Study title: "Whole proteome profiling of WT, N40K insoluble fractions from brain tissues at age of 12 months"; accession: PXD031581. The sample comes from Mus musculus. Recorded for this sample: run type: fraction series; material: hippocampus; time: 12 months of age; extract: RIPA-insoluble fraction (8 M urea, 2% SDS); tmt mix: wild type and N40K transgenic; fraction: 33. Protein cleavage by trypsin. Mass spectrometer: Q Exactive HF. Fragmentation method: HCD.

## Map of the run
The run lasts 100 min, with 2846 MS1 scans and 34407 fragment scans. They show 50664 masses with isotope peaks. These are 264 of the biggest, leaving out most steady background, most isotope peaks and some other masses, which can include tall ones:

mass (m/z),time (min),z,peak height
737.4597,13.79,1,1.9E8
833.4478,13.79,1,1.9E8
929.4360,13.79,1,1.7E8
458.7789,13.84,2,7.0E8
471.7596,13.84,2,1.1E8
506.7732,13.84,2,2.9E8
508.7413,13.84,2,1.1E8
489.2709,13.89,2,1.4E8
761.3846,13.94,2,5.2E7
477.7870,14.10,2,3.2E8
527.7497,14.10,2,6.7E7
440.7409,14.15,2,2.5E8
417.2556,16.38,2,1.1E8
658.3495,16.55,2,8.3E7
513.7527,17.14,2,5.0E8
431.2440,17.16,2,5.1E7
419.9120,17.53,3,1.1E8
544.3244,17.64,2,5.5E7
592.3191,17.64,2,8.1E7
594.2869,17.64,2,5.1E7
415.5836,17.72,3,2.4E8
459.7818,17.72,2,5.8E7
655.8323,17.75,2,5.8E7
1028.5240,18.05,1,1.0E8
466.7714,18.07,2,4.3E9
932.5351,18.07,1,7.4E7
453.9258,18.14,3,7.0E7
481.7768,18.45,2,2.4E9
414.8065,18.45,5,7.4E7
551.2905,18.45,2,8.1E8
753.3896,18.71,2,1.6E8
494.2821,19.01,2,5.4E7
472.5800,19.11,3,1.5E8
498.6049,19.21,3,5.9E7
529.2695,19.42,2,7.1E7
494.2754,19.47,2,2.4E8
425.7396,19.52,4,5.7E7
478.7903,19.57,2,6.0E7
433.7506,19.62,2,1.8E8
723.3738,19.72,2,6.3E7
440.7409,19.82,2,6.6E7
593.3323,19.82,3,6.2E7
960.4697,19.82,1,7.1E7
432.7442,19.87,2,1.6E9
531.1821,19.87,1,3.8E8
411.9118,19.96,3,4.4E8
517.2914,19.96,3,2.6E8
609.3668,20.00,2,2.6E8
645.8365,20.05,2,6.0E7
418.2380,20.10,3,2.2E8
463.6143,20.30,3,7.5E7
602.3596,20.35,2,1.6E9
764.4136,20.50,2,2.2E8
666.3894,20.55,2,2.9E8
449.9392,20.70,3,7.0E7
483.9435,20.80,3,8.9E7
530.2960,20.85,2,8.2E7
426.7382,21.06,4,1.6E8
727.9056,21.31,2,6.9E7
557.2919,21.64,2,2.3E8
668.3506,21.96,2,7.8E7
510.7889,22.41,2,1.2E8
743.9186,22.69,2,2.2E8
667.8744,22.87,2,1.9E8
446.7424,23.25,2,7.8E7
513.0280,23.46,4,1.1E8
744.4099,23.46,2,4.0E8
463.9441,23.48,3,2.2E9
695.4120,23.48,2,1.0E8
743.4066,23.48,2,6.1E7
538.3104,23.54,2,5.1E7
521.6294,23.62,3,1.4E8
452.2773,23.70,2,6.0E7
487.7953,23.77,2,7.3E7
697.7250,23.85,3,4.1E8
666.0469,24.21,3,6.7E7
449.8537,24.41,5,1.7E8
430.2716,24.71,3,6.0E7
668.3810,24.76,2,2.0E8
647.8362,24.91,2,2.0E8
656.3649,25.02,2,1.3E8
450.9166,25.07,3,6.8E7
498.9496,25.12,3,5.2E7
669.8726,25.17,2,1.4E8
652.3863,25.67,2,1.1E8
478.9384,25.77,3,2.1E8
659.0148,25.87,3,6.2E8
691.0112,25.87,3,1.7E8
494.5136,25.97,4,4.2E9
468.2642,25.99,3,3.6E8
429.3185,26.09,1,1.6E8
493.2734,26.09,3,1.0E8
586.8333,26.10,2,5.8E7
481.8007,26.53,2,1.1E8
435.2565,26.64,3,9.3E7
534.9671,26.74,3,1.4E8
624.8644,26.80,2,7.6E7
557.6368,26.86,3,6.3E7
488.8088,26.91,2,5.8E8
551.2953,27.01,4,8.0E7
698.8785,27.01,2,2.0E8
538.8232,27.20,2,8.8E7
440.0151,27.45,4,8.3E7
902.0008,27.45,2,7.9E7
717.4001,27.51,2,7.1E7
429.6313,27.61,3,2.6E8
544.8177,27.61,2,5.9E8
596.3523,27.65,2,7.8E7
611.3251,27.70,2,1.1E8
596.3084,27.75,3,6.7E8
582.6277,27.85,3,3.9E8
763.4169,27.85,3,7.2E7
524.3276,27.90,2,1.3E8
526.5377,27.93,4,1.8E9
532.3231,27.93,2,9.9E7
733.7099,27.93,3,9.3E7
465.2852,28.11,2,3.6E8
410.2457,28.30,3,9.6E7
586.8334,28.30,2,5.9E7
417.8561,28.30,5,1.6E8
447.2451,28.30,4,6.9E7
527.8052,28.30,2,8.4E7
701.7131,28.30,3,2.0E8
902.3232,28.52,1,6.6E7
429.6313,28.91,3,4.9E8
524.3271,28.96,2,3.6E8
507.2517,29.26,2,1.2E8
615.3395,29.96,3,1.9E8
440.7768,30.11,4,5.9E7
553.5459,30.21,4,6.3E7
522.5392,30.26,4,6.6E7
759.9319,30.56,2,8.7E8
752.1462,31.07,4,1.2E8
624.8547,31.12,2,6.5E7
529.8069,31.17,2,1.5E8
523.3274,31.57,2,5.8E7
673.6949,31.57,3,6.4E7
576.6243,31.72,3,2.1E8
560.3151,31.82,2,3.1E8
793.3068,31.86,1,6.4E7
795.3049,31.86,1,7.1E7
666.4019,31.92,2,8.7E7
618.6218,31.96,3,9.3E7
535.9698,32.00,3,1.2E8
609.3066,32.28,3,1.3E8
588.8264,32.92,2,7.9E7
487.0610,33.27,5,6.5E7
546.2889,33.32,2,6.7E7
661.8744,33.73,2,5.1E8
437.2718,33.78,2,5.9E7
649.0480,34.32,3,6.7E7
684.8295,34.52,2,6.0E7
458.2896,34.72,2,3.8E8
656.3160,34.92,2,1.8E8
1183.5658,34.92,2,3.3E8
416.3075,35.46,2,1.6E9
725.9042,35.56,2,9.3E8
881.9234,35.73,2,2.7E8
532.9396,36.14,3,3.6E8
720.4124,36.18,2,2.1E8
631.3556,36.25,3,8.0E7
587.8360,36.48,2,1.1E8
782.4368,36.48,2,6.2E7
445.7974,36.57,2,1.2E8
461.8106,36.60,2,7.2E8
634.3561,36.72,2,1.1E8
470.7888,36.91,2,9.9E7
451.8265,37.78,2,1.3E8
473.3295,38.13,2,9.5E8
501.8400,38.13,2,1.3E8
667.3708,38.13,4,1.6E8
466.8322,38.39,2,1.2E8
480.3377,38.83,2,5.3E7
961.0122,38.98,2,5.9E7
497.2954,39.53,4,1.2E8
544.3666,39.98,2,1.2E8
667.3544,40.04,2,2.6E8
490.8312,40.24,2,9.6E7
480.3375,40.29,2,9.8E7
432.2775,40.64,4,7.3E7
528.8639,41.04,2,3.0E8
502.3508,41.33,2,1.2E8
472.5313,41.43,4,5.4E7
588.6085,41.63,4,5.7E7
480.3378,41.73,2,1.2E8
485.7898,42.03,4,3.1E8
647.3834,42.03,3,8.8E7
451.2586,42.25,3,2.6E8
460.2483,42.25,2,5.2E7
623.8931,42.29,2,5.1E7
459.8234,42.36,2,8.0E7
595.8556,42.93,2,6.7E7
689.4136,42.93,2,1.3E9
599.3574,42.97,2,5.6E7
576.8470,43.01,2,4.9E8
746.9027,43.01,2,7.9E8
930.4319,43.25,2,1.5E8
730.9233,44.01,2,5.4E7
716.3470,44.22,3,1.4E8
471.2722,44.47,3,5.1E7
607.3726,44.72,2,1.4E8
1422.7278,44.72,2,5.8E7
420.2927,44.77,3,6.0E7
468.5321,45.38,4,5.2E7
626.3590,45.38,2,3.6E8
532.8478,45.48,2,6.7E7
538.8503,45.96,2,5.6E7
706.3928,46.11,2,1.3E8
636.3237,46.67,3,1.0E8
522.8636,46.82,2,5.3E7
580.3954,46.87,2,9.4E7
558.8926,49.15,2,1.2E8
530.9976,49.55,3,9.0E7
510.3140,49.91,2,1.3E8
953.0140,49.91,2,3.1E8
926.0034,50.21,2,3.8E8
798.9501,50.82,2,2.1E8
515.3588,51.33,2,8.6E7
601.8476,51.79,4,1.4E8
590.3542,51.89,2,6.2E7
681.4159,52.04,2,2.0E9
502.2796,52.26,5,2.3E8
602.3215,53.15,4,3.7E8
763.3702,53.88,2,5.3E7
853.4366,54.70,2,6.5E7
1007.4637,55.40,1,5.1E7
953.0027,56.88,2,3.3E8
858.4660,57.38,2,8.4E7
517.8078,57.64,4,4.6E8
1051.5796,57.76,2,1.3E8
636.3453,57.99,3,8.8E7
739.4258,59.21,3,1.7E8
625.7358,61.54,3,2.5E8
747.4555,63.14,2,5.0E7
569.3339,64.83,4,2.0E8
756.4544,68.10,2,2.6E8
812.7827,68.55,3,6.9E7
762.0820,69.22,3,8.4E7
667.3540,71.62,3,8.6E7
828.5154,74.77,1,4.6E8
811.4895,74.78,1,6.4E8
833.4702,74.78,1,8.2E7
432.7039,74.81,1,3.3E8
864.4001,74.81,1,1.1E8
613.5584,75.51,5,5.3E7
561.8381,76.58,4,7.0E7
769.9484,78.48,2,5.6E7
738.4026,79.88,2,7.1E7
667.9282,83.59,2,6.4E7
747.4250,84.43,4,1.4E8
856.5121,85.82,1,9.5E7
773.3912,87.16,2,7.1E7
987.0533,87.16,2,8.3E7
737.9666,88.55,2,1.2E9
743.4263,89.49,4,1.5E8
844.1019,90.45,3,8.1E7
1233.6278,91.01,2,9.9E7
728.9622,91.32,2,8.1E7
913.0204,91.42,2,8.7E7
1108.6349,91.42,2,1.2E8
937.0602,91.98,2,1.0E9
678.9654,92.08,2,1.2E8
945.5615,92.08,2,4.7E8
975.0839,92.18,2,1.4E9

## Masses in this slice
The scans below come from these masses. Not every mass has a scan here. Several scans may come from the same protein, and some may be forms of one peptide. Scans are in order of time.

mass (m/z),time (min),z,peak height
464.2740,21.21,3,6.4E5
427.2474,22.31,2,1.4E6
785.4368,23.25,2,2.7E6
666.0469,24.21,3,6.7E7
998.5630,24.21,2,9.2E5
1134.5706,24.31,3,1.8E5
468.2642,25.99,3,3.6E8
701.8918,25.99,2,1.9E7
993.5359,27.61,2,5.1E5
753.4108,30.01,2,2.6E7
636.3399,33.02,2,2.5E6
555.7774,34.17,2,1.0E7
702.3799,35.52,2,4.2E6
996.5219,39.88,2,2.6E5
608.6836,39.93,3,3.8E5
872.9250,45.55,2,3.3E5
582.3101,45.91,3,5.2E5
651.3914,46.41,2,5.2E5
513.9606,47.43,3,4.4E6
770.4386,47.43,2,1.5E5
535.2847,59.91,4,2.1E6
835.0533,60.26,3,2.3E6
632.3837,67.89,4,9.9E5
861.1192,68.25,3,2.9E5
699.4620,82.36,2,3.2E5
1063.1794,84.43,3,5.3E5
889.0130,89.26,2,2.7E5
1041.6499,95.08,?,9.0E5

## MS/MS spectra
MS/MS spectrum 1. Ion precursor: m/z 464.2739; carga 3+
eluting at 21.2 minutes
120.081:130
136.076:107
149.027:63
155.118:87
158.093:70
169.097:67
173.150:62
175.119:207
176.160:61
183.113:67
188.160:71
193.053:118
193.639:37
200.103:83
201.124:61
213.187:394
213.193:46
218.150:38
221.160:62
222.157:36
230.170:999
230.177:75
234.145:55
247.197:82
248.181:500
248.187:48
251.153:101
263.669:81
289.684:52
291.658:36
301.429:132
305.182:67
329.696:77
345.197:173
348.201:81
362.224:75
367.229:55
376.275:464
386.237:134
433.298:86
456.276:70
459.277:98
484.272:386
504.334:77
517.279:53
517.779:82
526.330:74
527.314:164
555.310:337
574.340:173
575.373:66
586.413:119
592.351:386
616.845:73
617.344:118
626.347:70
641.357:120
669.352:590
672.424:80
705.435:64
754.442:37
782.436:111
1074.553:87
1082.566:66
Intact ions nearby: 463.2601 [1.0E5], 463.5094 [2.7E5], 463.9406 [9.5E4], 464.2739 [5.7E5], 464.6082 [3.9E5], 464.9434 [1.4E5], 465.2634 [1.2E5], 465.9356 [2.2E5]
ID: [TMT6plex]-DRANLESK[TMT6plex], almost certain
Protein: Ubiquitin carboxyl-terminal hydrolase 19 (Usp19, Q3UJD6)
Marked peaks: 376.275 (y(1) +K[TMT6plex]), 592.351 (y(3) +ES), 705.435 (y(4) +L), 345.197 (b(1) +[TMT6plex]-D), 251.153 (b(2)++ +R), 574.340 (y(3)-H2O), 484.272 (b(2)-NH3), 555.310 (b(3)-NH3), 669.352 (b(4)-NH3), 782.436 (b(5)-NH3), 230.170 (intact tag)

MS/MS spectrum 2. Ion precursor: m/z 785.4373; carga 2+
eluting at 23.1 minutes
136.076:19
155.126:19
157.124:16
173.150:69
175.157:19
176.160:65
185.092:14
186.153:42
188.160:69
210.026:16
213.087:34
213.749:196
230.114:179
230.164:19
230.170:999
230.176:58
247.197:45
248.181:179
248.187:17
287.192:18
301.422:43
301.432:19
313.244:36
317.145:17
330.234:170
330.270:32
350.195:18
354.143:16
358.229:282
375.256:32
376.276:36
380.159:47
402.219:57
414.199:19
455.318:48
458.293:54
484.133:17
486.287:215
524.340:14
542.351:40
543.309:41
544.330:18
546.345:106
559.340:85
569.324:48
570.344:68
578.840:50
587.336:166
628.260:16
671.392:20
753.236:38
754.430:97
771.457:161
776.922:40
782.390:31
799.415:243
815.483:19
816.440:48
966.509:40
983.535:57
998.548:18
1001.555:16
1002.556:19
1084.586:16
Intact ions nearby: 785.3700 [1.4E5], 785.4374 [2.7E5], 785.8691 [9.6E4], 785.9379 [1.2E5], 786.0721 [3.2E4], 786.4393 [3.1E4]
ID: [TMT6plex]-QQTPDK[TMT6plex]PSPN, almost certain
Protein: Cadherin-13 (Cdh13, Q9WTR5)
Marked peaks: 230.114 (y(2) +PN), 317.145 (y(3) +S), 414.199 (y(4) +P), 771.457 (y(5) +K[TMT6plex]), 983.535 (y(7) +PD), 1084.586 (y(8) +T), 358.229 (b(1) +[TMT6plex]-Q), 486.287 (b(2) +Q), 587.336 (b(3) +T), 799.415 (b(5) +PD), 578.840 (b(6)++ +K[TMT6plex]), 213.087 (y(2)-NH3), 754.430 (y(5)-NH3), 966.509 (y(7)-NH3), 569.324 (b(3)-H2O), 782.390 (b(5)-NH3), 330.234 (a(1)), 458.293 (a(2)), 559.340 (a(3)), 776.922 (parent-NH3++), 185.092 (PS internal), 455.318 (K[TMT6plex]P internal), 524.340 (K[TMT6plex]PS-H2O internal), 542.351 (K[TMT6plex]PS internal), 570.344 (PDK[TMT6plex] internal), 671.392 (TPDK[TMT6plex] internal), 230.170 (intact tag)

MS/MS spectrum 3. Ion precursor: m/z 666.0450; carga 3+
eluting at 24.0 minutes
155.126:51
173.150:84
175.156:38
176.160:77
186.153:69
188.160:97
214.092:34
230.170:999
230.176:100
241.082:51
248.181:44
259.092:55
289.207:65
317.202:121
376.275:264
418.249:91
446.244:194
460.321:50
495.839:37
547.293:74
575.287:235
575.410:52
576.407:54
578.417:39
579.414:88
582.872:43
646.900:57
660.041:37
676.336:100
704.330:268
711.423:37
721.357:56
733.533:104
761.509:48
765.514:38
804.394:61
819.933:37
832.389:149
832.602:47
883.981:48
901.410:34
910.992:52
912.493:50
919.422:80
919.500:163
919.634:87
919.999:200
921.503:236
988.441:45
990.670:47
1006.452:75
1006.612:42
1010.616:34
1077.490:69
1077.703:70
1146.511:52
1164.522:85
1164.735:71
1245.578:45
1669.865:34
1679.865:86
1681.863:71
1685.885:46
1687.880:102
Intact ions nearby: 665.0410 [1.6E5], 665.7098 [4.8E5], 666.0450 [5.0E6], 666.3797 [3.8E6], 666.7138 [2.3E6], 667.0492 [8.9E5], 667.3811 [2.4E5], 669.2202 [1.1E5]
ID: [TMT6plex]-SEEEQSSASVK[TMT6plex]K[TMT6plex], almost certain
Protein: Isoform C1 of Heterogeneous nuclear ribonucleoproteins C1/C2 (Hnrnpc, Q9Z204-2) (or a close relative)
Marked peaks: 376.275 (y(1) +K[TMT6plex]), 733.533 (y(2) +K[TMT6plex]), 832.602 (y(3) +V), 919.634 (y(4) +S), 460.321 (y(4)++), 990.670 (y(5) +A), 495.839 (y(5)++), 1077.703 (y(6) +S), 1164.735 (y(7) +S), 582.872 (y(7)++), 646.900 (y(8)++ +Q), 711.423 (y(9)++ +E), 317.202 (b(1) +[TMT6plex]-S), 446.244 (b(2) +E), 575.287 (b(3) +E), 704.330 (b(4) +E), 832.389 (b(5) +Q), 919.422 (b(6) +S), 1006.452 (b(7) +S), 1077.490 (b(8) +A), 1164.522 (b(9) +S), 901.410 (b(6)-H2O), 988.441 (b(7)-H2O), 1146.511 (b(9)-H2O), 1245.578 (b(10)-H2O), 289.207 (a(1)), 418.249 (a(2)), 547.293 (a(3)), 676.336 (a(4)), 804.394 (a(5)), 660.041 (parent-H2O+++), 241.082 (EE-H2O internal), 259.092 (EE internal), 230.170 (intact tag)

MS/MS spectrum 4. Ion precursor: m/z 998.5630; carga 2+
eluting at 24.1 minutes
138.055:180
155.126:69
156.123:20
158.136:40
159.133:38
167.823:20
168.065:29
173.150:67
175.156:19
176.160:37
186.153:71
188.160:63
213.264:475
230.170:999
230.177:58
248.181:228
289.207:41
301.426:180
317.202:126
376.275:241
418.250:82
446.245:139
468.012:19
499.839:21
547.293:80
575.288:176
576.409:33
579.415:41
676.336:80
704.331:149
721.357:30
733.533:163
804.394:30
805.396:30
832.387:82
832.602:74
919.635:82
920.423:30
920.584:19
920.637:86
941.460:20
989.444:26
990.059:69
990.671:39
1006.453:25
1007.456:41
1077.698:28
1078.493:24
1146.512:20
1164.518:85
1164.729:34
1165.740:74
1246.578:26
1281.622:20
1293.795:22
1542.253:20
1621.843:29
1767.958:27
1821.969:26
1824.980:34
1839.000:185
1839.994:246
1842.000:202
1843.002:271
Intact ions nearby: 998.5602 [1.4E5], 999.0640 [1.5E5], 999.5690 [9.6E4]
The same neutral mass as scan 3, at another charge and at about the same time. Recurring here: scan 3's b(9), y(1), y(2), y(3), y(4), y(5), y(6) and y(7).
ID: [TMT6plex]-SEEEQSSASVK[TMT6plex]K[TMT6plex], almost certain
Protein: Isoform C1 of Heterogeneous nuclear ribonucleoproteins C1/C2 (Hnrnpc, Q9Z204-2) (or a close relative)
Marked peaks: 376.275 (y(1) +K[TMT6plex]), 733.533 (y(2) +K[TMT6plex]), 832.602 (y(3) +V), 919.635 (y(4) +S), 990.671 (y(5) +A), 1077.698 (y(6) +S), 1164.729 (y(7) +S), 317.202 (b(1) +[TMT6plex]-S), 446.245 (b(2) +E), 575.288 (b(3) +E), 704.331 (b(4) +E), 832.387 (b(5) +Q), 1006.453 (b(7) +SS), 1164.518 (b(9) +AS), 1146.512 (b(9)-H2O), 289.207 (a(1)), 418.250 (a(2)), 547.293 (a(3)), 676.336 (a(4)), 804.394 (a(5)), 230.170 (intact tag), 805.396 (a(5) 13C), 920.637 (y(4) 13C)

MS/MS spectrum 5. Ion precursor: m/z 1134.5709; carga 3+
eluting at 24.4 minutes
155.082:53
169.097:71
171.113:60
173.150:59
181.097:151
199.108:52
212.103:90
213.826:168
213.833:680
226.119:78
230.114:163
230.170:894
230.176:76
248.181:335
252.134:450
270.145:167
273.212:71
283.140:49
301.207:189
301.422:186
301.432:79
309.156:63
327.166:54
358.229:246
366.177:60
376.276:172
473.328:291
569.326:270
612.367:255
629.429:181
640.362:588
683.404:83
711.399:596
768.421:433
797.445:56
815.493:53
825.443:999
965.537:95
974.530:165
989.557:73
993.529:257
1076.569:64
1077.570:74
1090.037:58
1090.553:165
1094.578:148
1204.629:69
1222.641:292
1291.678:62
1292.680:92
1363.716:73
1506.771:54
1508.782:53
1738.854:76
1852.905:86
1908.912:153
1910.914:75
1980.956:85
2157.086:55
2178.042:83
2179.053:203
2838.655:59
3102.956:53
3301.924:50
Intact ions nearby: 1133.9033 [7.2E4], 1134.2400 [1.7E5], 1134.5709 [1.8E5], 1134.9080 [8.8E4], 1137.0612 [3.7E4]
ID: [TMT6plex]-AGPNAAGGPATQPTAGGGSGSGSASGSASSGERPK[TMT6plex] via the M+2 peak, almost certain
Protein: Kinesin-like protein KIF3C (Kif3c, O35066)
Marked peaks: 376.276 (y(1) +K[TMT6plex]), 473.328 (y(2) +P), 629.429 (y(3) +R), 815.493 (y(5) +GE), 989.557 (y(7) +SS), 1291.678 (y(11)), 1506.771 (y(14) +GSA), 1908.912 (y(20)), 2178.042 (y(23) +PTA), 301.207 (b(1) +[TMT6plex]-A), 358.229 (b(2) +G), 569.326 (b(4) +PN), 640.362 (b(5) +A), 711.399 (b(6) +A), 768.421 (b(7) +G), 825.443 (b(8) +G), 993.529 (b(10) +PA), 1094.578 (b(11) +T), 1222.641 (b(12) +Q), 1076.569 (b(11)-H2O), 273.212 (a(1)), 612.367 (a(5)), 683.404 (a(6)), 797.445 (a(8)), 965.537 (a(10)), 155.082 (GP internal), 169.097 (PA internal), 171.113 (PT-CO internal), 181.097 (PT-H2O internal), 199.108 (PT internal), 212.103 (PN internal), 226.119 (QP internal), 230.114 (TQ internal), 252.134 (PAT-H2O internal), 270.145 (PAT internal), 283.140 (PNA internal), 309.156 (TQP-H2O internal), 327.166 (TQP internal), 230.170 (intact tag), 1077.570 (b(11)-H2O 13C), 1292.680 (y(11) 13C), 2179.053 (y(23) 13C)

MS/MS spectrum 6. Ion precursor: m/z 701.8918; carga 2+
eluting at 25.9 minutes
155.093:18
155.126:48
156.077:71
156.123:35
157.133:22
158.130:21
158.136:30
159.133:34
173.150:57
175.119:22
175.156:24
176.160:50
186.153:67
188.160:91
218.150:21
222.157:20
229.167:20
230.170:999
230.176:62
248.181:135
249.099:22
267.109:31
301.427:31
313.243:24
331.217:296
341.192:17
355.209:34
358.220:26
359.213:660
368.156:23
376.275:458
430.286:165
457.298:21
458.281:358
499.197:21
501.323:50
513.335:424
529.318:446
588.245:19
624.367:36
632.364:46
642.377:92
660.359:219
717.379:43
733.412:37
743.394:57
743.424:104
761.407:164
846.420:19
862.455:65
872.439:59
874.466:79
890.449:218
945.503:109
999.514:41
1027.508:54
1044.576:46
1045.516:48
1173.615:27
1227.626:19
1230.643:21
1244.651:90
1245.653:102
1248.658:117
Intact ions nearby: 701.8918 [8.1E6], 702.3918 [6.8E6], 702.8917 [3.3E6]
ID: [TMT6plex]-EVAMTEHK[TMT6plex], almost certain
Protein: Sodium/potassium-transporting ATPase subunit alpha-3 (Atp1a3, Q6PIC6)
Marked peaks: 376.275 (y(1) +K[TMT6plex]), 513.335 (y(2) +H), 642.377 (y(3) +E), 743.424 (y(4) +T), 874.466 (y(5) +M), 945.503 (y(6) +A), 1044.576 (y(7) +V), 359.213 (b(1) +[TMT6plex]-E), 458.281 (b(2) +V), 529.318 (b(3) +A), 660.359 (b(4) +M), 761.407 (b(5) +T), 890.449 (b(6) +E), 1027.508 (b(7) +H), 624.367 (y(3)-H2O), 743.394 (b(5)-H2O), 872.439 (b(6)-H2O), 331.217 (a(1)), 430.286 (a(2)), 501.323 (a(3)), 632.364 (a(4)), 733.412 (a(5)), 862.455 (a(6)), 999.514 (a(7)), 249.099 (EH-H2O internal), 267.109 (EH internal), 368.156 (TEH internal), 499.197 (MTEH internal), 230.170 (intact tag)

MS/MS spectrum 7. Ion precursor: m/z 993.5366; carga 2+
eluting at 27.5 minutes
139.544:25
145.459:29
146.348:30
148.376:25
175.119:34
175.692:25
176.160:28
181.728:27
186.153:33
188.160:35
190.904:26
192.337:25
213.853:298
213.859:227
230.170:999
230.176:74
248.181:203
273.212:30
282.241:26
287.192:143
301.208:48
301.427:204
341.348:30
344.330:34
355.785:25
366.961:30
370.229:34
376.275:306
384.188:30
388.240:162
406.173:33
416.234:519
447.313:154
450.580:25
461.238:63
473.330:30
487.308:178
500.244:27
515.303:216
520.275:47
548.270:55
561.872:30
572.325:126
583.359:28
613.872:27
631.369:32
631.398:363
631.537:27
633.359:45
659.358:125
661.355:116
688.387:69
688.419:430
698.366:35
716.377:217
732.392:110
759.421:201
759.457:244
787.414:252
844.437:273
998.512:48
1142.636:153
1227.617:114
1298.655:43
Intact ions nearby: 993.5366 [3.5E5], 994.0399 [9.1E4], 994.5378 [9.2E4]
ID: [TMT6plex]-GEVGSGAGPGTQAGPSAK[TMT6plex], almost certain
Protein: Ubiquitin carboxyl-terminal hydrolase 19 (Usp19, Q3UJD6)
Marked peaks: 376.275 (y(1) +K[TMT6plex]), 447.313 (y(2) +A), 631.398 (y(4) +PS), 688.419 (y(5) +G), 759.457 (y(6) +A), 1142.636 (y(10)), 287.192 (b(1) +[TMT6plex]-G), 416.234 (b(2) +E), 515.303 (b(3) +V), 572.325 (b(4) +G), 659.358 (b(5) +S), 716.377 (b(6) +G), 787.414 (b(7) +A), 844.437 (b(8) +G), 998.512 (b(10) +PG), 1227.617 (b(12) +TQ), 1298.655 (b(13) +A), 698.366 (b(6)-H2O), 388.240 (a(2)), 487.308 (a(3)), 688.387 (a(6)), 759.421 (a(7)), 384.188 (PGTQ internal), 230.170 (intact tag)

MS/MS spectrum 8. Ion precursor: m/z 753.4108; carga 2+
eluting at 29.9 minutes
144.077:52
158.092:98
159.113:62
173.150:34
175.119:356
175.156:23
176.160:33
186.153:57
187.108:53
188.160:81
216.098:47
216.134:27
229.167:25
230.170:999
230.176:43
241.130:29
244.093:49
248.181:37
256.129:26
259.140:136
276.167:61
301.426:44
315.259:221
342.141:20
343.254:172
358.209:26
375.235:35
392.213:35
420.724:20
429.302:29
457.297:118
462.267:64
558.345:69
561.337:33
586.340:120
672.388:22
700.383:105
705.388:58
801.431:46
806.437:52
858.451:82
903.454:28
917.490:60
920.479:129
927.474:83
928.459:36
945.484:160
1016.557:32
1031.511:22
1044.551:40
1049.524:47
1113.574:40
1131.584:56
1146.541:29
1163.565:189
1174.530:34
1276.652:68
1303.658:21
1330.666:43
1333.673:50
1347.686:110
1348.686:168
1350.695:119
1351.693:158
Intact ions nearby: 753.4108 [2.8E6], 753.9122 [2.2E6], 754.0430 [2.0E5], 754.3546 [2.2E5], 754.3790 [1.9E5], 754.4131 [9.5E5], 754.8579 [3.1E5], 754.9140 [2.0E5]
ID: [TMT6plex]-INENTGSVSVTR, almost certain
Protein: Cadherin-13 (Cdh13, Q9WTR5)
Marked peaks: 175.119 (y(1) +R), 276.167 (y(2) +T), 375.235 (y(3) +V), 462.267 (y(4) +S), 561.337 (y(5) +V), 705.388 (y(7) +GS), 806.437 (y(8) +T), 920.479 (y(9) +N), 1049.524 (y(10) +E), 1163.565 (y(11) +N), 343.254 (b(1) +[TMT6plex]-I), 457.297 (b(2) +N), 586.340 (b(3) +E), 700.383 (b(4) +N), 801.431 (b(5) +T), 858.451 (b(6) +G), 945.484 (b(7) +S), 1044.551 (b(8) +V), 1131.584 (b(9) +S), 158.092 (y(1)-NH3), 259.140 (y(2)-NH3), 358.209 (y(3)-NH3), 903.454 (y(9)-NH3), 1031.511 (y(10)-H2O), 1146.541 (y(11)-NH3), 927.474 (b(7)-H2O), 928.459 (b(7)-NH3), 1113.574 (b(9)-H2O), 315.259 (a(1)), 429.302 (a(2)), 558.345 (a(3)), 672.388 (a(4)), 917.490 (a(7)), 1016.557 (a(8)), 159.113 (SV-CO internal), 187.108 (SV internal), 216.098 (NT internal), 244.093 (NE internal), 230.170 (intact tag)

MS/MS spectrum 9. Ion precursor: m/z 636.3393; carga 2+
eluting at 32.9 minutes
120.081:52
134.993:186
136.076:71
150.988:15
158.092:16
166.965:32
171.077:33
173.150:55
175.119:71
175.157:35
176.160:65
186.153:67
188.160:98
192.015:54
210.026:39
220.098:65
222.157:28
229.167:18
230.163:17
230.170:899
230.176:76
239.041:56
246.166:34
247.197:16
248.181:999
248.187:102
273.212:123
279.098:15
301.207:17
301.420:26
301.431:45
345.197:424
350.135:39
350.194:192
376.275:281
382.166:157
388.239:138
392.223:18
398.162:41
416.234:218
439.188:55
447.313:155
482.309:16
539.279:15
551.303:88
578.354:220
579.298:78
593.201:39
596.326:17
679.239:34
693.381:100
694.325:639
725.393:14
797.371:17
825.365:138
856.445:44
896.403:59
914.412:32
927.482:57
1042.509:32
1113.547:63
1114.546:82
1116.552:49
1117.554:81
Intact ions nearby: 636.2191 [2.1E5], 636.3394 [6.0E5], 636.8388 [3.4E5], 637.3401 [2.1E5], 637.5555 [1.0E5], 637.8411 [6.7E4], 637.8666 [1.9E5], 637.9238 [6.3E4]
ID: [TMT6plex]-DAYDMAK[TMT6plex], almost certain
Protein: [Pyruvate dehydrogenase (acetyl-transferring)] kinase isozyme 2, mitochondrial (Pdk2, Q9JK42)
Marked peaks: 376.275 (y(1) +K[TMT6plex]), 447.313 (y(2) +A), 578.354 (y(3) +M), 693.381 (y(4) +D), 856.445 (y(5) +Y), 927.482 (y(6) +A), 345.197 (b(1) +[TMT6plex]-D), 416.234 (b(2) +A), 579.298 (b(3) +Y), 694.325 (b(4) +D), 825.365 (b(5) +M), 896.403 (b(6) +A), 388.239 (a(2)), 551.303 (a(3)), 797.371 (a(5)), 350.135 (AYD internal), 136.076 (Y immonium), 230.170 (intact tag)

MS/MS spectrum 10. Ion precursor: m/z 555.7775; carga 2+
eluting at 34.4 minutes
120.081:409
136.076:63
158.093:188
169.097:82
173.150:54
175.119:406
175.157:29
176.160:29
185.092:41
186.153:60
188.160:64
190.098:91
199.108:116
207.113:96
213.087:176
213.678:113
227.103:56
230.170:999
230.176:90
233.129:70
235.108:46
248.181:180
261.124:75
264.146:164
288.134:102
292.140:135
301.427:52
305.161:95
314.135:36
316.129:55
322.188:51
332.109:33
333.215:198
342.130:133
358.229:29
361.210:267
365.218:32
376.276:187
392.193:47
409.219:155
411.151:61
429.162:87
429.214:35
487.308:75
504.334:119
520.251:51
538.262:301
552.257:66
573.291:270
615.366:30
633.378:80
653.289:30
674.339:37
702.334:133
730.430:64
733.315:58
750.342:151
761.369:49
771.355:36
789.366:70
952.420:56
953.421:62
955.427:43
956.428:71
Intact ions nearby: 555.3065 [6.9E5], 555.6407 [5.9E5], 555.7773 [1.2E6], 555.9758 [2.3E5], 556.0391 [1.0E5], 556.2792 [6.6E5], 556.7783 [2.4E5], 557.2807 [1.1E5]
ID: [TMT6plex]-MPDESFR, almost certain
Protein: Plasma membrane calcium-transporting ATPase 2 (Atp2b2, Q9R0K7)
Marked peaks: 175.119 (y(1) +R), 322.188 (y(2) +F), 409.219 (y(3) +S), 538.262 (y(4) +E), 653.289 (y(5) +D), 750.342 (y(6) +P), 361.210 (b(1) +[TMT6plex]-M), 573.291 (b(3) +PD), 702.334 (b(4) +E), 789.366 (b(5) +S), 158.093 (y(1)-NH3), 305.161 (y(2)-NH3), 392.193 (y(3)-NH3), 520.251 (y(4)-H2O), 261.124 (y(4)-NH3++), 733.315 (y(6)-NH3), 771.355 (b(5)-H2O), 333.215 (a(1)), 674.339 (a(4)), 761.369 (a(5)), 185.092 (PD-CO internal), 207.113 (SF-CO internal), 213.087 (PD internal), 235.108 (SF internal), 332.109 (DES internal), 342.130 (PDE internal), 429.162 (PDES internal), 120.081 (F immonium), 230.170 (intact tag)

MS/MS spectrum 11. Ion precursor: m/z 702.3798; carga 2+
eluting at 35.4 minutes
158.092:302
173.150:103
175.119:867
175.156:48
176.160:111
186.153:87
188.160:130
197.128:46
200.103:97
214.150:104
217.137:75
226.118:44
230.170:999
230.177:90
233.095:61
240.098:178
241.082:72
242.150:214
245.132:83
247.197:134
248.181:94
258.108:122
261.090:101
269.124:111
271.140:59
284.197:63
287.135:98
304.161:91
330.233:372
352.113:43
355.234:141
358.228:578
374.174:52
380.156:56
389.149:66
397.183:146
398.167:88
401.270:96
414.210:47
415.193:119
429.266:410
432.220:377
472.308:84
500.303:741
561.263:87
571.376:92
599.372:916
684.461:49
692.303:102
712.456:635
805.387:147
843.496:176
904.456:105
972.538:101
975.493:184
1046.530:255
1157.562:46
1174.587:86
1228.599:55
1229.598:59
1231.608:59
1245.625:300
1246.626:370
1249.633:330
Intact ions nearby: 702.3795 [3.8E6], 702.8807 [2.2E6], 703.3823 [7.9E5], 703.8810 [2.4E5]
ID: [TMT6plex]-QAAVLMEQER, almost certain
Protein: Splicing factor 3B subunit 2 (Sf3b2, Q3UJB0)
Marked peaks: 175.119 (y(1) +R), 304.161 (y(2) +E), 432.220 (y(3) +Q), 561.263 (y(4) +E), 692.303 (y(5) +M), 805.387 (y(6) +L), 904.456 (y(7) +V), 975.493 (y(8) +A), 1046.530 (y(9) +A), 358.228 (b(1) +[TMT6plex]-Q), 429.266 (b(2) +A), 500.303 (b(3) +A), 599.372 (b(4) +V), 712.456 (b(5) +L), 843.496 (b(6) +M), 972.538 (b(7) +E), 158.092 (y(1)-NH3), 287.135 (y(2)-NH3), 414.210 (y(3)-H2O), 415.193 (y(3)-NH3), 330.233 (a(1)), 401.270 (a(2)), 472.308 (a(3)), 571.376 (a(4)), 684.461 (a(5)), 217.137 (LM-CO internal), 233.095 (ME-CO internal), 240.098 (EQ-H2O internal), 242.150 (AAV internal), 245.132 (LM internal), 258.108 (EQ internal), 261.090 (ME internal), 284.197 (AVL internal), 355.234 (AAVL internal), 374.174 (LME internal), 389.149 (MEQ internal), 230.170 (intact tag)

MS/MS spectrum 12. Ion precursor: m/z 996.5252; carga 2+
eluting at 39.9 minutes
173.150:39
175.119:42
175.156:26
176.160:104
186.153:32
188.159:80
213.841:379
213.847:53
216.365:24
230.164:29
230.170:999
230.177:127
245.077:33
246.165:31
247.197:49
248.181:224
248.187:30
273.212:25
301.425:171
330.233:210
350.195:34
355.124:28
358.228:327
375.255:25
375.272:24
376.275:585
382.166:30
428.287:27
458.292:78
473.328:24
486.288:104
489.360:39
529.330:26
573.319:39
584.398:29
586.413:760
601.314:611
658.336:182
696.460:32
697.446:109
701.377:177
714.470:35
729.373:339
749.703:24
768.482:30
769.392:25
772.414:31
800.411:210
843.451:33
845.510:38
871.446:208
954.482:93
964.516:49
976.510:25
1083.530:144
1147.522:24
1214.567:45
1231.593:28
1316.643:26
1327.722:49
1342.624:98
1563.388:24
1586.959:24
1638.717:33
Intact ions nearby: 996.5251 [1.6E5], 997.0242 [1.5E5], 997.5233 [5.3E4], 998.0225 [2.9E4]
ID: [TMT6plex]-QQDGAAAM[Oxidation]EMQPLK[TMT6plex], almost certain
Protein: Plasma membrane calcium-transporting ATPase 2 (Atp2b2, Q9R0K7)
Marked peaks: 376.275 (y(1) +K[TMT6plex]), 489.360 (y(2) +L), 586.413 (y(3) +P), 714.470 (y(4) +Q), 845.510 (y(5) +M), 358.228 (b(1) +[TMT6plex]-Q), 486.288 (b(2) +Q), 601.314 (b(3) +D), 658.336 (b(4) +G), 729.373 (b(5) +A), 800.411 (b(6) +A), 871.446 (b(7) +A), 1147.522 (b(9) +M[Oxidation]E), 696.460 (y(4)-H2O), 697.446 (y(4)-NH3), 1327.722 (y(11)-CH4SO), 954.482 (b(8)-CH4SO), 1083.530 (b(9)-CH4SO), 1214.567 (b(10)-CH4SO), 1342.624 (b(11)-CH4SO), 330.233 (a(1)), 458.292 (a(2)), 573.319 (a(3)), 701.377 (a(5)), 772.414 (a(6)), 843.451 (a(7)), 964.516 (parent-CH4SO++), 230.170 (intact tag)

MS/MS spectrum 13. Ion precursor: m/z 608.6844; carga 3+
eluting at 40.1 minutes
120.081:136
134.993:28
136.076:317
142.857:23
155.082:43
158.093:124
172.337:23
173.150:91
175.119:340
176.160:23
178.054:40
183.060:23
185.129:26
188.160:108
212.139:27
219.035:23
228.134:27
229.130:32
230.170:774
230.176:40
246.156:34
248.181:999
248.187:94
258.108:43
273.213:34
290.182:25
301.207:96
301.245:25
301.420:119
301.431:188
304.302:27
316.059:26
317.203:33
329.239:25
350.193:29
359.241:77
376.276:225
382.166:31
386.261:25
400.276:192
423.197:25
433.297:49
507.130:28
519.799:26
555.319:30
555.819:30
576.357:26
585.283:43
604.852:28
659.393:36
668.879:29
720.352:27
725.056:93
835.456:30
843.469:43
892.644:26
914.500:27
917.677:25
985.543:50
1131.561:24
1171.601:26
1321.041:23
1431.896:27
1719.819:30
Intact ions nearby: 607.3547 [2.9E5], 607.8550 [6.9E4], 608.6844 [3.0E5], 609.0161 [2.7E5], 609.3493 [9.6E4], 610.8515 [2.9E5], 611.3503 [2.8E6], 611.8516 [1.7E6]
ID: [TMT6plex]-AVPRGEAAGAVQELAR, almost certain
Protein: ProSAAS (Pcsk1n, Q9QXV0)
Marked peaks: 175.119 (y(1) +R), 246.156 (y(2) +A), 359.241 (y(3) +L), 843.469 (y(8)), 914.500 (y(9) +A), 985.543 (y(10) +A), 1171.601 (y(12) +GE), 301.207 (b(1) +[TMT6plex]-A), 400.276 (b(2) +V), 519.799 (b(9)++), 555.319 (b(10)++ +A), 604.852 (b(11)++ +V), 668.879 (b(12)++ +Q), 158.093 (y(1)-NH3), 229.130 (y(2)-NH3), 273.213 (a(1)), 228.134 (GAV internal), 258.108 (GEA internal), 230.170 (intact tag), 555.819 (b(10)++ 13C)

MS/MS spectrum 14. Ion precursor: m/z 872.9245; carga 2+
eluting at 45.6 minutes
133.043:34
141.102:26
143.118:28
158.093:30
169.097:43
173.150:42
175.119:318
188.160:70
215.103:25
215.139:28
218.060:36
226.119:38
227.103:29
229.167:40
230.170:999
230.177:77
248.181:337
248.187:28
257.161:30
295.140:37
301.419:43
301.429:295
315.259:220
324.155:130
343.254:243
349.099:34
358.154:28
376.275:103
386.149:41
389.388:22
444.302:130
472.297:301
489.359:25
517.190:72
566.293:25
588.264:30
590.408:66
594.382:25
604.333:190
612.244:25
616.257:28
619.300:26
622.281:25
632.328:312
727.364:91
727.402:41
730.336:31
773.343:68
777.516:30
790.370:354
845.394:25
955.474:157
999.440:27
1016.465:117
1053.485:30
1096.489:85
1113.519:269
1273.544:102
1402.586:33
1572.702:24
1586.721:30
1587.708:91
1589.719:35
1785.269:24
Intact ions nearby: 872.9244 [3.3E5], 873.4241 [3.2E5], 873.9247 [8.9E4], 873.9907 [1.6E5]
ID: [TMT6plex]-LEC[Carbamidomethyl]PPEPAGC[Carbamidomethyl]MVR, almost certain
Protein: Myeloid-associated differentiation marker-like protein 2 (Myadml2, Q08AU7)
Marked peaks: 175.119 (y(1) +R), 622.281 (y(5)), 790.370 (y(7) +PA), 1016.465 (y(9) +PE), 1113.519 (y(10) +P), 1273.544 (y(11) +C[Carbamidomethyl]), 1402.586 (y(12) +E), 343.254 (b(1) +[TMT6plex]-L), 472.297 (b(2) +E), 632.328 (b(3) +C[Carbamidomethyl]), 955.474 (b(6) +PPE), 158.093 (y(1)-NH3), 257.161 (y(2)-NH3), 773.343 (y(7)-NH3), 999.440 (y(9)-NH3), 1096.489 (y(10)-NH3), 315.259 (a(1)), 444.302 (a(2)), 604.333 (a(3)), 141.102 (PA-CO internal), 169.097 (PA internal), 218.060 (GC[Carbamidomethyl] internal), 226.119 (PAG internal), 227.103 (PE internal), 324.155 (PPE internal), 349.099 (GC[Carbamidomethyl]M internal), 386.149 (PAGC[Carbamidomethyl] internal), 517.190 (PAGC[Carbamidomethyl]M internal), 612.244 (PEPAGC[Carbamidomethyl] internal), 616.257 (PAGC[Carbamidomethyl]MV internal), 133.043 (C(cam) immonium), 230.170 (intact tag)

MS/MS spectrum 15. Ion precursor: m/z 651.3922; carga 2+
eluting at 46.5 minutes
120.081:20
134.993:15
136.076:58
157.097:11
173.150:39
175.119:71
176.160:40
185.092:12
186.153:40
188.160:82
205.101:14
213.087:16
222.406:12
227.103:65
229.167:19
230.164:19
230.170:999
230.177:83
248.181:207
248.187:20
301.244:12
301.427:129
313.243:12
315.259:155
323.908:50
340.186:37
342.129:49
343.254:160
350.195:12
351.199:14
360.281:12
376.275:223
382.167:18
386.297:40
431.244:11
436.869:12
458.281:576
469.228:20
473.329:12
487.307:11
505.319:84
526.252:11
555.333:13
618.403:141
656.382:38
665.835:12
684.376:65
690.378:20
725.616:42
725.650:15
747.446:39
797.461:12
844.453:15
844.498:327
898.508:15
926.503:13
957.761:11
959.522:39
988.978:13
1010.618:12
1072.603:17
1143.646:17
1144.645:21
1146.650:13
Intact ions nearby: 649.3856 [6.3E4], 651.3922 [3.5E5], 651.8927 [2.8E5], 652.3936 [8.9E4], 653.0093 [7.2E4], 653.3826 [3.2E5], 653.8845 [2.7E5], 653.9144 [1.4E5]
ID: [TMT6plex]-LDPELEK[TMT6plex], about even; or [TMT6plex]-IDPELEK[TMT6plex], about even
Mass alone cannot separate the I and L versions.
Protein: Chromodomain-helicase-DNA-binding protein 5 (Chd5, A2A8L1) (or a close relative)
Marked peaks (first sequence): 376.275 (y(1) +K[TMT6plex]), 505.319 (y(2) +E), 618.403 (y(3) +L), 747.446 (y(4) +E), 844.498 (y(5) +P), 959.522 (y(6) +D), 343.254 (b(1) +[TMT6plex]-L), 458.281 (b(2) +D), 555.333 (b(3) +P), 684.376 (b(4) +E), 797.461 (b(5) +L), 926.503 (b(6) +E), 487.307 (y(2)-H2O), 315.259 (a(1)), 656.382 (a(4)), 898.508 (a(6)), 185.092 (DP-CO internal), 213.087 (DP internal), 227.103 (PE internal), 340.186 (PEL internal), 342.129 (DPE internal), 469.228 (PELE internal), 230.170 (intact tag)

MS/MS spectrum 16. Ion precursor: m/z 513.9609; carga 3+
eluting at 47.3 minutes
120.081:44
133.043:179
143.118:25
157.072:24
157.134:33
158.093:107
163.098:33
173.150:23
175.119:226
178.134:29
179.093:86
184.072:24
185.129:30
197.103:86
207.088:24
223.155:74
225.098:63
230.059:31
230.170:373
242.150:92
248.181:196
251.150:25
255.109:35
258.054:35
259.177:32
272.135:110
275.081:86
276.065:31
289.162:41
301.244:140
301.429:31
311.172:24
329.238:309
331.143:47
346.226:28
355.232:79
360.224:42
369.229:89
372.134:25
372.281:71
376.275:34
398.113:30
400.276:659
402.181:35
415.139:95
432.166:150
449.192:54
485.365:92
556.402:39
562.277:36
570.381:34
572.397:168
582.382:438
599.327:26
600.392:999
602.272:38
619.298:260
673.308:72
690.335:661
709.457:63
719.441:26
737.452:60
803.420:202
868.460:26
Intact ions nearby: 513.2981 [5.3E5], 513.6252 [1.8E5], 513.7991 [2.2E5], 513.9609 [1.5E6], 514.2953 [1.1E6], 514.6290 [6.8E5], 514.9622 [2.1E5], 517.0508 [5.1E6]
ID: [TMT6plex]-VALSHIAGLC[Carbamidomethyl]NR, almost certain
Protein: Sodium/potassium-transporting ATPase subunit alpha-3 (Atp1a3, Q6PIC6)
Marked peaks: 175.119 (y(1) +R), 289.162 (y(2) +N), 449.192 (y(3) +C[Carbamidomethyl]), 225.098 (y(3)++), 562.277 (y(4) +L), 619.298 (y(5) +G), 690.335 (y(6) +A), 803.420 (y(7) +I), 329.238 (b(1) +[TMT6plex]-V), 400.276 (b(2) +A), 600.392 (b(4) +LS), 737.452 (b(5) +H), 369.229 (b(5)++), 158.093 (y(1)-NH3), 272.135 (y(2)-NH3), 432.166 (y(3)-NH3), 602.272 (y(5)-NH3), 673.308 (y(6)-NH3), 582.382 (b(4)-H2O), 719.441 (b(5)-H2O), 360.224 (b(5)-H2O++), 301.244 (a(1)), 372.281 (a(2)), 485.365 (a(3)), 572.397 (a(4)), 709.457 (a(5)), 157.134 (AL-CO internal), 185.129 (AL internal), 223.155 (HI-CO internal), 242.150 (IAG internal), 251.150 (HI internal), 275.081 (C[Carbamidomethyl]N internal), 331.143 (GLC[Carbamidomethyl] internal), 355.232 (IAGL internal), 402.181 (AGLC[Carbamidomethyl] internal), 133.043 (C(cam) immonium), 230.170 (intact tag)

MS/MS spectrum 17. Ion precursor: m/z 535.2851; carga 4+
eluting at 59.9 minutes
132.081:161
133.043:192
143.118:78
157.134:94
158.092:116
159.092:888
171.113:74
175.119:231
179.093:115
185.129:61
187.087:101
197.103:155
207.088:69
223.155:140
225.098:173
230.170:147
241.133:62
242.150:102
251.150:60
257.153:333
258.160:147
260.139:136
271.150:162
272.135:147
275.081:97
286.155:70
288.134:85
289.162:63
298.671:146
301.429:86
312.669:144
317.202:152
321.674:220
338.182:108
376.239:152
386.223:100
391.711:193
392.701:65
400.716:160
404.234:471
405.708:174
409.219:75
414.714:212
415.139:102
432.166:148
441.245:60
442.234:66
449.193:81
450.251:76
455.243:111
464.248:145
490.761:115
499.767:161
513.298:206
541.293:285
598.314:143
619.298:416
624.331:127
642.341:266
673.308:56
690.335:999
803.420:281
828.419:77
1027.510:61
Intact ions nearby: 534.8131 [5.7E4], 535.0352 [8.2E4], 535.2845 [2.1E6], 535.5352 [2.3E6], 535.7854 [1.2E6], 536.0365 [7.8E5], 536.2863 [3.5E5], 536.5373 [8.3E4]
Compared with scan 16, this peptide measures about 598.25 Da heavier. Recurring here: that scan's y(1), y(2), y(3), y(3)++, y(5), y(6) and y(7).
ID: [TMT6plex]-SSHTWVALSHIAGLC[Carbamidomethyl]NR, almost certain
Protein: Sodium/potassium-transporting ATPase subunit alpha-3 (Atp1a3, Q6PIC6)
Marked peaks: 175.119 (y(1) +R), 289.162 (y(2) +N), 449.193 (y(3) +C[Carbamidomethyl]), 225.098 (y(3)++), 619.298 (y(5) +GL), 690.335 (y(6) +A), 803.420 (y(7) +I), 1027.510 (y(9) +SH), 317.202 (b(1) +[TMT6plex]-S), 404.234 (b(2) +S), 541.293 (b(3) +H), 271.150 (b(3)++), 642.341 (b(4) +T), 321.674 (b(4)++), 828.419 (b(5) +W), 414.714 (b(5)++), 464.248 (b(6)++ +V), 499.767 (b(7)++ +A), 158.092 (y(1)-NH3), 272.135 (y(2)-NH3), 432.166 (y(3)-NH3), 673.308 (y(6)-NH3), 386.223 (b(2)-H2O), 624.331 (b(4)-H2O), 312.669 (b(4)-H2O++), 405.708 (b(5)-H2O++), 455.243 (b(6)-H2O++), 490.761 (b(7)-H2O++), 376.239 (a(2)), 513.298 (a(3)), 143.118 (VA-CO internal), 157.134 (AL-CO internal), 171.113 (VA internal), 185.129 (AL internal), 223.155 (HI-CO internal), 242.150 (IAG internal), 251.150 (HI internal), 258.160 (WV-CO internal), 260.139 (TW-CO internal), 275.081 (C[Carbamidomethyl]N internal), 286.155 (WV internal), 288.134 (TW internal), 338.182 (LSH internal), 409.219 (ALSH internal), 133.043 (C(cam) immonium), 159.092 (W immonium), 230.170 (intact tag)

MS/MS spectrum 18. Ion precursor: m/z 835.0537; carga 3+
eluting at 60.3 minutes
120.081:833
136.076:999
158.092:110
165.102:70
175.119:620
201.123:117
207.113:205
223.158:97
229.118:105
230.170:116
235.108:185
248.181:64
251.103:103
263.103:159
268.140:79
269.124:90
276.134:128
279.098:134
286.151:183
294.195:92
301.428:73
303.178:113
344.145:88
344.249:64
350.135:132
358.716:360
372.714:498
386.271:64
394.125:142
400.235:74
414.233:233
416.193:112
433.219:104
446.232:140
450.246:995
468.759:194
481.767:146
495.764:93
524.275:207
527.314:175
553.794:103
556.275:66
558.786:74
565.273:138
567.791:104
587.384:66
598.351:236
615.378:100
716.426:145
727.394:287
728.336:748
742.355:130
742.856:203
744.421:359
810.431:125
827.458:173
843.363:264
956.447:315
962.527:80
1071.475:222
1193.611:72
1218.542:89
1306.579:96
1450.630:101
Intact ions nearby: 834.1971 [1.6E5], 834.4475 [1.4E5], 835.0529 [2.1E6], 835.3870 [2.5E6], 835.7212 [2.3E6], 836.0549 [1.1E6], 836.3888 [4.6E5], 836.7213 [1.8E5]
ID: [TMT6plex]-RSAAEM[Oxidation]YGSSFDLDYDFQR, almost certain
Protein: Isoform C1 of Heterogeneous nuclear ribonucleoproteins C1/C2 (Hnrnpc, Q9Z204-2)
Marked peaks: 175.119 (y(1) +R), 303.178 (y(2) +Q), 450.246 (y(3) +F), 565.273 (y(4) +D), 728.336 (y(5) +Y), 843.363 (y(6) +D), 956.447 (y(7) +L), 1071.475 (y(8) +D), 1218.542 (y(9) +F), 386.271 (b(1) +[TMT6plex]-R), 615.378 (b(4) +SAA), 744.421 (b(5) +E), 372.714 (b(5)++), 446.232 (b(6)++ +M[Oxidation]), 556.275 (b(8)++ +YG), 158.092 (y(1)-NH3), 286.151 (y(2)-NH3), 433.219 (y(3)-NH3), 527.314 (b(3)-NH3), 598.351 (b(4)-NH3), 727.394 (b(5)-NH3), 827.458 (b(6)-CH4SO), 587.384 (a(4)), 716.426 (a(5)), 201.123 (DL-CO internal), 207.113 (SF-CO internal), 229.118 (DL internal), 235.108 (SF internal), 251.103 (DY-CO internal), 263.103 (FD internal), 276.134 (FQ internal), 279.098 (DY internal), 344.145 (DLD internal), 350.135 (SFD internal), 394.125 (DYD internal), 120.081 (F immonium), 136.076 (Y immonium), 230.170 (intact tag)

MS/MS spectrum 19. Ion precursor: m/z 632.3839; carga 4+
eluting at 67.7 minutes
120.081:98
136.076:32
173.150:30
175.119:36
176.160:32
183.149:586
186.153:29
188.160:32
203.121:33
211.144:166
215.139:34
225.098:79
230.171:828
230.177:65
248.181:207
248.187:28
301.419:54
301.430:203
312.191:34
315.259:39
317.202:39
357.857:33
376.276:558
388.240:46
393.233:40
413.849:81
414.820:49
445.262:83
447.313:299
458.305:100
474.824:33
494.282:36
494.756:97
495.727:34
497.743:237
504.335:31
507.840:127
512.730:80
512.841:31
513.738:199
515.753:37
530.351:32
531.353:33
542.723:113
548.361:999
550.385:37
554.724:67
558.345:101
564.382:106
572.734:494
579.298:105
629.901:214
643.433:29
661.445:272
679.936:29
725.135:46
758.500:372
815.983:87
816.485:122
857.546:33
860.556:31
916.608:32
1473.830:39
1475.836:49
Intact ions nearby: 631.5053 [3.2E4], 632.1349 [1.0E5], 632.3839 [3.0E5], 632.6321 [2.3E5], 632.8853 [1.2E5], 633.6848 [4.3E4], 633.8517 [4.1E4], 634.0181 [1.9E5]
ID: [TMT6plex]-SAGIK[TMT6plex]VIMVTGDHPITAK[TMT6plex] via the M+1 peak, almost certain
Protein: Sodium/potassium-transporting ATPase subunit alpha-3 (Atp1a3, Q6PIC6) (or a close relative)
Marked peaks: 376.276 (y(1) +K[TMT6plex]), 447.313 (y(2) +A), 548.361 (y(3) +T), 661.445 (y(4) +I), 758.500 (y(5) +P), 317.202 (b(1) +[TMT6plex]-S), 388.240 (b(2) +A), 445.262 (b(3) +G), 558.345 (b(4) +I), 458.305 (b(5)++ +K[TMT6plex]), 507.840 (b(6)++ +V), 564.382 (b(7)++ +I), 629.901 (b(8)++ +M), 815.983 (b(12)++), 530.351 (y(3)-H2O), 643.433 (y(4)-H2O), 183.149 (PI-CO internal), 211.144 (PI internal), 215.139 (IT internal), 312.191 (PIT internal), 230.171 (intact tag), 531.353 (y(3)-H2O 13C), 816.485 (b(12)++ 13C)

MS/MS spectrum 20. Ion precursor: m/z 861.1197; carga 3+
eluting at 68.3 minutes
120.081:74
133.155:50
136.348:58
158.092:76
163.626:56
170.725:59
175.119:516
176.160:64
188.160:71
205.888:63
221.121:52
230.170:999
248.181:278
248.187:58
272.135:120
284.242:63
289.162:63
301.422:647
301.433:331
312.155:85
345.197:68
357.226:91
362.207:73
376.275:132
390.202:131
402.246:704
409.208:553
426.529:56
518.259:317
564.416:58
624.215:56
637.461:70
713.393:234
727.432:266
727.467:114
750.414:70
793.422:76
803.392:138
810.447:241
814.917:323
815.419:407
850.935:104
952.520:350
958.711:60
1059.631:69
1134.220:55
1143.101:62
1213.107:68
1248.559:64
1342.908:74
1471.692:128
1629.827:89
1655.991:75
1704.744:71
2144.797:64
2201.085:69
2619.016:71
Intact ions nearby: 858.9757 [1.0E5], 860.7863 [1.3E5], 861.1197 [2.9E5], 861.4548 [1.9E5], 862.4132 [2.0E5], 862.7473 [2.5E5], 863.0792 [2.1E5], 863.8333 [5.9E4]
ID: [TMT6plex]-C[Carbamidomethyl]QLGDRLNVEVDAAPPVDLNR via the M+1 peak, more likely than not; or [TMT6plex]-C[Carbamidomethyl]QLGDRLN[Deamidated]VEVDAAPPVDLNR, less likely
Either deamidation, or the instrument picked a heavier isotope.
Protein: Keratin, type I cuticular Ha5 (Krt35, Q497I4) (or a close relative), a common contaminant
Marked peaks (first sequence): 175.119 (y(1) +R), 289.162 (y(2) +N), 402.246 (y(3) +L), 713.393 (y(6) +PVD), 810.447 (y(7) +P), 952.520 (y(9) +AA), 390.202 (b(1) +[TMT6plex]-C[Carbamidomethyl]), 518.259 (b(2) +Q), 803.392 (b(5) +LGD), 814.917 (b(12)++), 158.092 (y(1)-NH3), 272.135 (y(2)-NH3), 793.422 (y(7)-NH3), 362.207 (a(1)), 312.155 (PVD internal), 409.208 (PPVD internal), 230.170 (intact tag), 815.419 (b(12)++ 13C)

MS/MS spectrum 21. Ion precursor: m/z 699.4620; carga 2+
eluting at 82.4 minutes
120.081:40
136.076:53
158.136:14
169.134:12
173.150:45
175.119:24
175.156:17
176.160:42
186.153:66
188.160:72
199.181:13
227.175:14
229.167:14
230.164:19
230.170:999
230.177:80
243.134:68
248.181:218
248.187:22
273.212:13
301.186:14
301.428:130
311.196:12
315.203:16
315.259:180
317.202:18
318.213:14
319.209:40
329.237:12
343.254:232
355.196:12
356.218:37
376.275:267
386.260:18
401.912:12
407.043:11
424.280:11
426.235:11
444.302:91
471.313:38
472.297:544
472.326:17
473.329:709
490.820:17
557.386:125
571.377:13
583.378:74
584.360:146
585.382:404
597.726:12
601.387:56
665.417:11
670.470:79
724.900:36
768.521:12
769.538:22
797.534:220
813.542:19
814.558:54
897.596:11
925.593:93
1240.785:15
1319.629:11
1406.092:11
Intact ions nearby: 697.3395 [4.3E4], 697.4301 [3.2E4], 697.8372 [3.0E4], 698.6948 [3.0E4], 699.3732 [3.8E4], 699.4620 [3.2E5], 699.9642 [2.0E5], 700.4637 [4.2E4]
ID: [TMT6plex]-LELLVQPK[TMT6plex], almost certain
Protein: FERM domain-containing protein 4B (Frmd4b, Q920B0) (or a close relative)
Marked peaks: 376.275 (y(1) +K[TMT6plex]), 473.329 (y(2) +P), 601.387 (y(3) +Q), 813.542 (y(5) +LV), 343.254 (b(1) +[TMT6plex]-L), 472.297 (b(2) +E), 585.382 (b(3) +L), 797.534 (b(5) +LV), 925.593 (b(6) +Q), 583.378 (y(3)-H2O), 584.360 (y(3)-NH3), 315.259 (a(1)), 444.302 (a(2)), 557.386 (a(3)), 769.538 (a(5)), 897.596 (a(6)), 199.181 (LL-CO internal), 227.175 (LL internal), 243.134 (EL internal), 356.218 (ELL internal), 230.170 (intact tag)

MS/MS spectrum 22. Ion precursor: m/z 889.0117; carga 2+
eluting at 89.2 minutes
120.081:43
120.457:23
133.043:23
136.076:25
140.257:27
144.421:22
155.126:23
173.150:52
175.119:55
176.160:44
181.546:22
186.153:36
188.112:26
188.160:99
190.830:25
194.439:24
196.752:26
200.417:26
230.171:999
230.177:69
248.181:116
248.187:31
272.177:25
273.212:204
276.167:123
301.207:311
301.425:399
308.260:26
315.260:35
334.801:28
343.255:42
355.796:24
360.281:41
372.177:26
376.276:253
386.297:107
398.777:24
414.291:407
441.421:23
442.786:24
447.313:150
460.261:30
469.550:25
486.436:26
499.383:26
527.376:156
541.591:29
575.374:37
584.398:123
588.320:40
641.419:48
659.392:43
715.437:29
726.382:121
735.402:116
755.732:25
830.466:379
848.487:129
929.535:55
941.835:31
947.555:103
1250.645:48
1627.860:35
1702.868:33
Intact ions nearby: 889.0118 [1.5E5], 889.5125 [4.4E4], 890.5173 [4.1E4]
ID: [TMT6plex]-AILGMDVLC[Carbamidomethyl]QAK[TMT6plex], almost certain
Protein: ATP-dependent RNA helicase DDX39A (Ddx39a, Q8VDW0) (or a close relative)
Marked peaks: 376.276 (y(1) +K[TMT6plex]), 447.313 (y(2) +A), 575.374 (y(3) +Q), 735.402 (y(4) +C[Carbamidomethyl]), 848.487 (y(5) +L), 947.555 (y(6) +V), 1250.645 (y(9) +GMD), 301.207 (b(1) +[TMT6plex]-A), 414.291 (b(2) +I), 527.376 (b(3) +L), 584.398 (b(4) +G), 715.437 (b(5) +M), 830.466 (b(6) +D), 929.535 (b(7) +V), 273.212 (a(1)), 386.297 (a(2)), 499.383 (a(3)), 133.043 (C(cam) immonium), 230.171 (intact tag)

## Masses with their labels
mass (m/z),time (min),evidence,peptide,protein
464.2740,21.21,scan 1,[TMT6plex]-DRANLESK[TMT6plex],Usp19
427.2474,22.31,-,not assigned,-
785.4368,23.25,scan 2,[TMT6plex]-QQTPDK[TMT6plex]PSPN,Cdh13
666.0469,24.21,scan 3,[TMT6plex]-SEEEQSSASVK[TMT6plex]K[TMT6plex],Hnrnpc (or a close relative)
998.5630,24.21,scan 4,[TMT6plex]-SEEEQSSASVK[TMT6plex]K[TMT6plex],Hnrnpc (or a close relative)
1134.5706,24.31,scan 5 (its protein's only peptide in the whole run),[TMT6plex]-AGPNAAGGPATQPTAGGGSGSGSASGSASSGERPK[TMT6plex] via the M+2 peak,Kif3c (rests on one peptide)
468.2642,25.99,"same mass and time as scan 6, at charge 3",[TMT6plex]-EVAMTEHK[TMT6plex],Atp1a3
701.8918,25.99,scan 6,[TMT6plex]-EVAMTEHK[TMT6plex],Atp1a3
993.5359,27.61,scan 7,[TMT6plex]-GEVGSGAGPGTQAGPSAK[TMT6plex],Usp19
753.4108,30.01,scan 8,[TMT6plex]-INENTGSVSVTR,Cdh13
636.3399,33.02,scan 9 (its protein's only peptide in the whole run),[TMT6plex]-DAYDMAK[TMT6plex],Pdk2 (rests on one peptide)
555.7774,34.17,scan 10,[TMT6plex]-MPDESFR,Atp2b2
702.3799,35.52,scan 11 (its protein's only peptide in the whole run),[TMT6plex]-QAAVLMEQER,Sf3b2 (rests on one peptide)
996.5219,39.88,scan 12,[TMT6plex]-QQDGAAAM[Oxidation]EMQPLK[TMT6plex],Atp2b2
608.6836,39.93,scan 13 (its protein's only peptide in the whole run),[TMT6plex]-AVPRGEAAGAVQELAR,Pcsk1n (rests on one peptide)
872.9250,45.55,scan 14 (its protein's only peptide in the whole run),[TMT6plex]-LEC[Carbamidomethyl]PPEPAGC[Carbamidomethyl]MVR,Myadml2 (rests on one peptide)
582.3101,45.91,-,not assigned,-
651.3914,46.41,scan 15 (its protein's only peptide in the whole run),[TMT6plex]-LDPELEK[TMT6plex] (I or L uncertain),Chd5 (or a close relative) (rests on one peptide)
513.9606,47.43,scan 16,[TMT6plex]-VALSHIAGLC[Carbamidomethyl]NR,Atp1a3
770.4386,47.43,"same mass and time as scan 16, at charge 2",[TMT6plex]-VALSHIAGLC[Carbamidomethyl]NR,Atp1a3
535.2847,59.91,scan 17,[TMT6plex]-SSHTWVALSHIAGLC[Carbamidomethyl]NR,Atp1a3
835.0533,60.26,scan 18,[TMT6plex]-RSAAEM[Oxidation]YGSSFDLDYDFQR,Hnrnpc
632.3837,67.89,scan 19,[TMT6plex]-SAGIK[TMT6plex]VIMVTGDHPITAK[TMT6plex] via the M+1 peak,Atp1a3 (or a close relative)
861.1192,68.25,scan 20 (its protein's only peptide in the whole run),[TMT6plex]-C[Carbamidomethyl]QLGDRLNVEVDAAPPVDLNR via the M+1 peak (uncertain),"Krt35 (or a close relative), a contaminant (rests on one peptide)"
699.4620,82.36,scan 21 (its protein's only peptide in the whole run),[TMT6plex]-LELLVQPK[TMT6plex],Frmd4b (or a close relative) (rests on one peptide)
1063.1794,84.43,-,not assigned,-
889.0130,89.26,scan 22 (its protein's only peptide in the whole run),[TMT6plex]-AILGMDVLC[Carbamidomethyl]QAK[TMT6plex],Ddx39a (or a close relative) (rests on one peptide)
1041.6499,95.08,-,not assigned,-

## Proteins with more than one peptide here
- Scans 1 and 7: 2 peptides of Ubiquitin carboxyl-terminal hydrolase 19 (Usp19, Q3UJD6). These scans cover residues 28-35 and 189-206 of its 1360 residues.
- Scans 2 and 8: 2 peptides of Cadherin-13 (Cdh13, Q9WTR5). These scans cover residues 190-201 and 288-297 of its 714 residues.
- Scans 3, 4 and 18: 2 peptides of Isoform C1 of Heterogeneous nuclear ribonucleoproteins C1/C2 (Hnrnpc, Q9Z204-2). These scans cover residues 99-117 and 228-239 of its 300 residues. 1 of the peptides could also come from a close relative.
- Scans 6, 16, 17 and 19: 4 peptides of Sodium/potassium-transporting ATPase subunit alpha-3 (Atp1a3, Q6PIC6). These scans cover residues 28-35, 404-420 and 598-615 of its 1013 residues. 1 of the peptides could also come from a close relative.
- Scans 10 and 12: 2 peptides of Plasma membrane calcium-transporting ATPase 2 (Atp2b2, Q9R0K7). These scans cover residues 305-318 and 570-576 of its 1198 residues.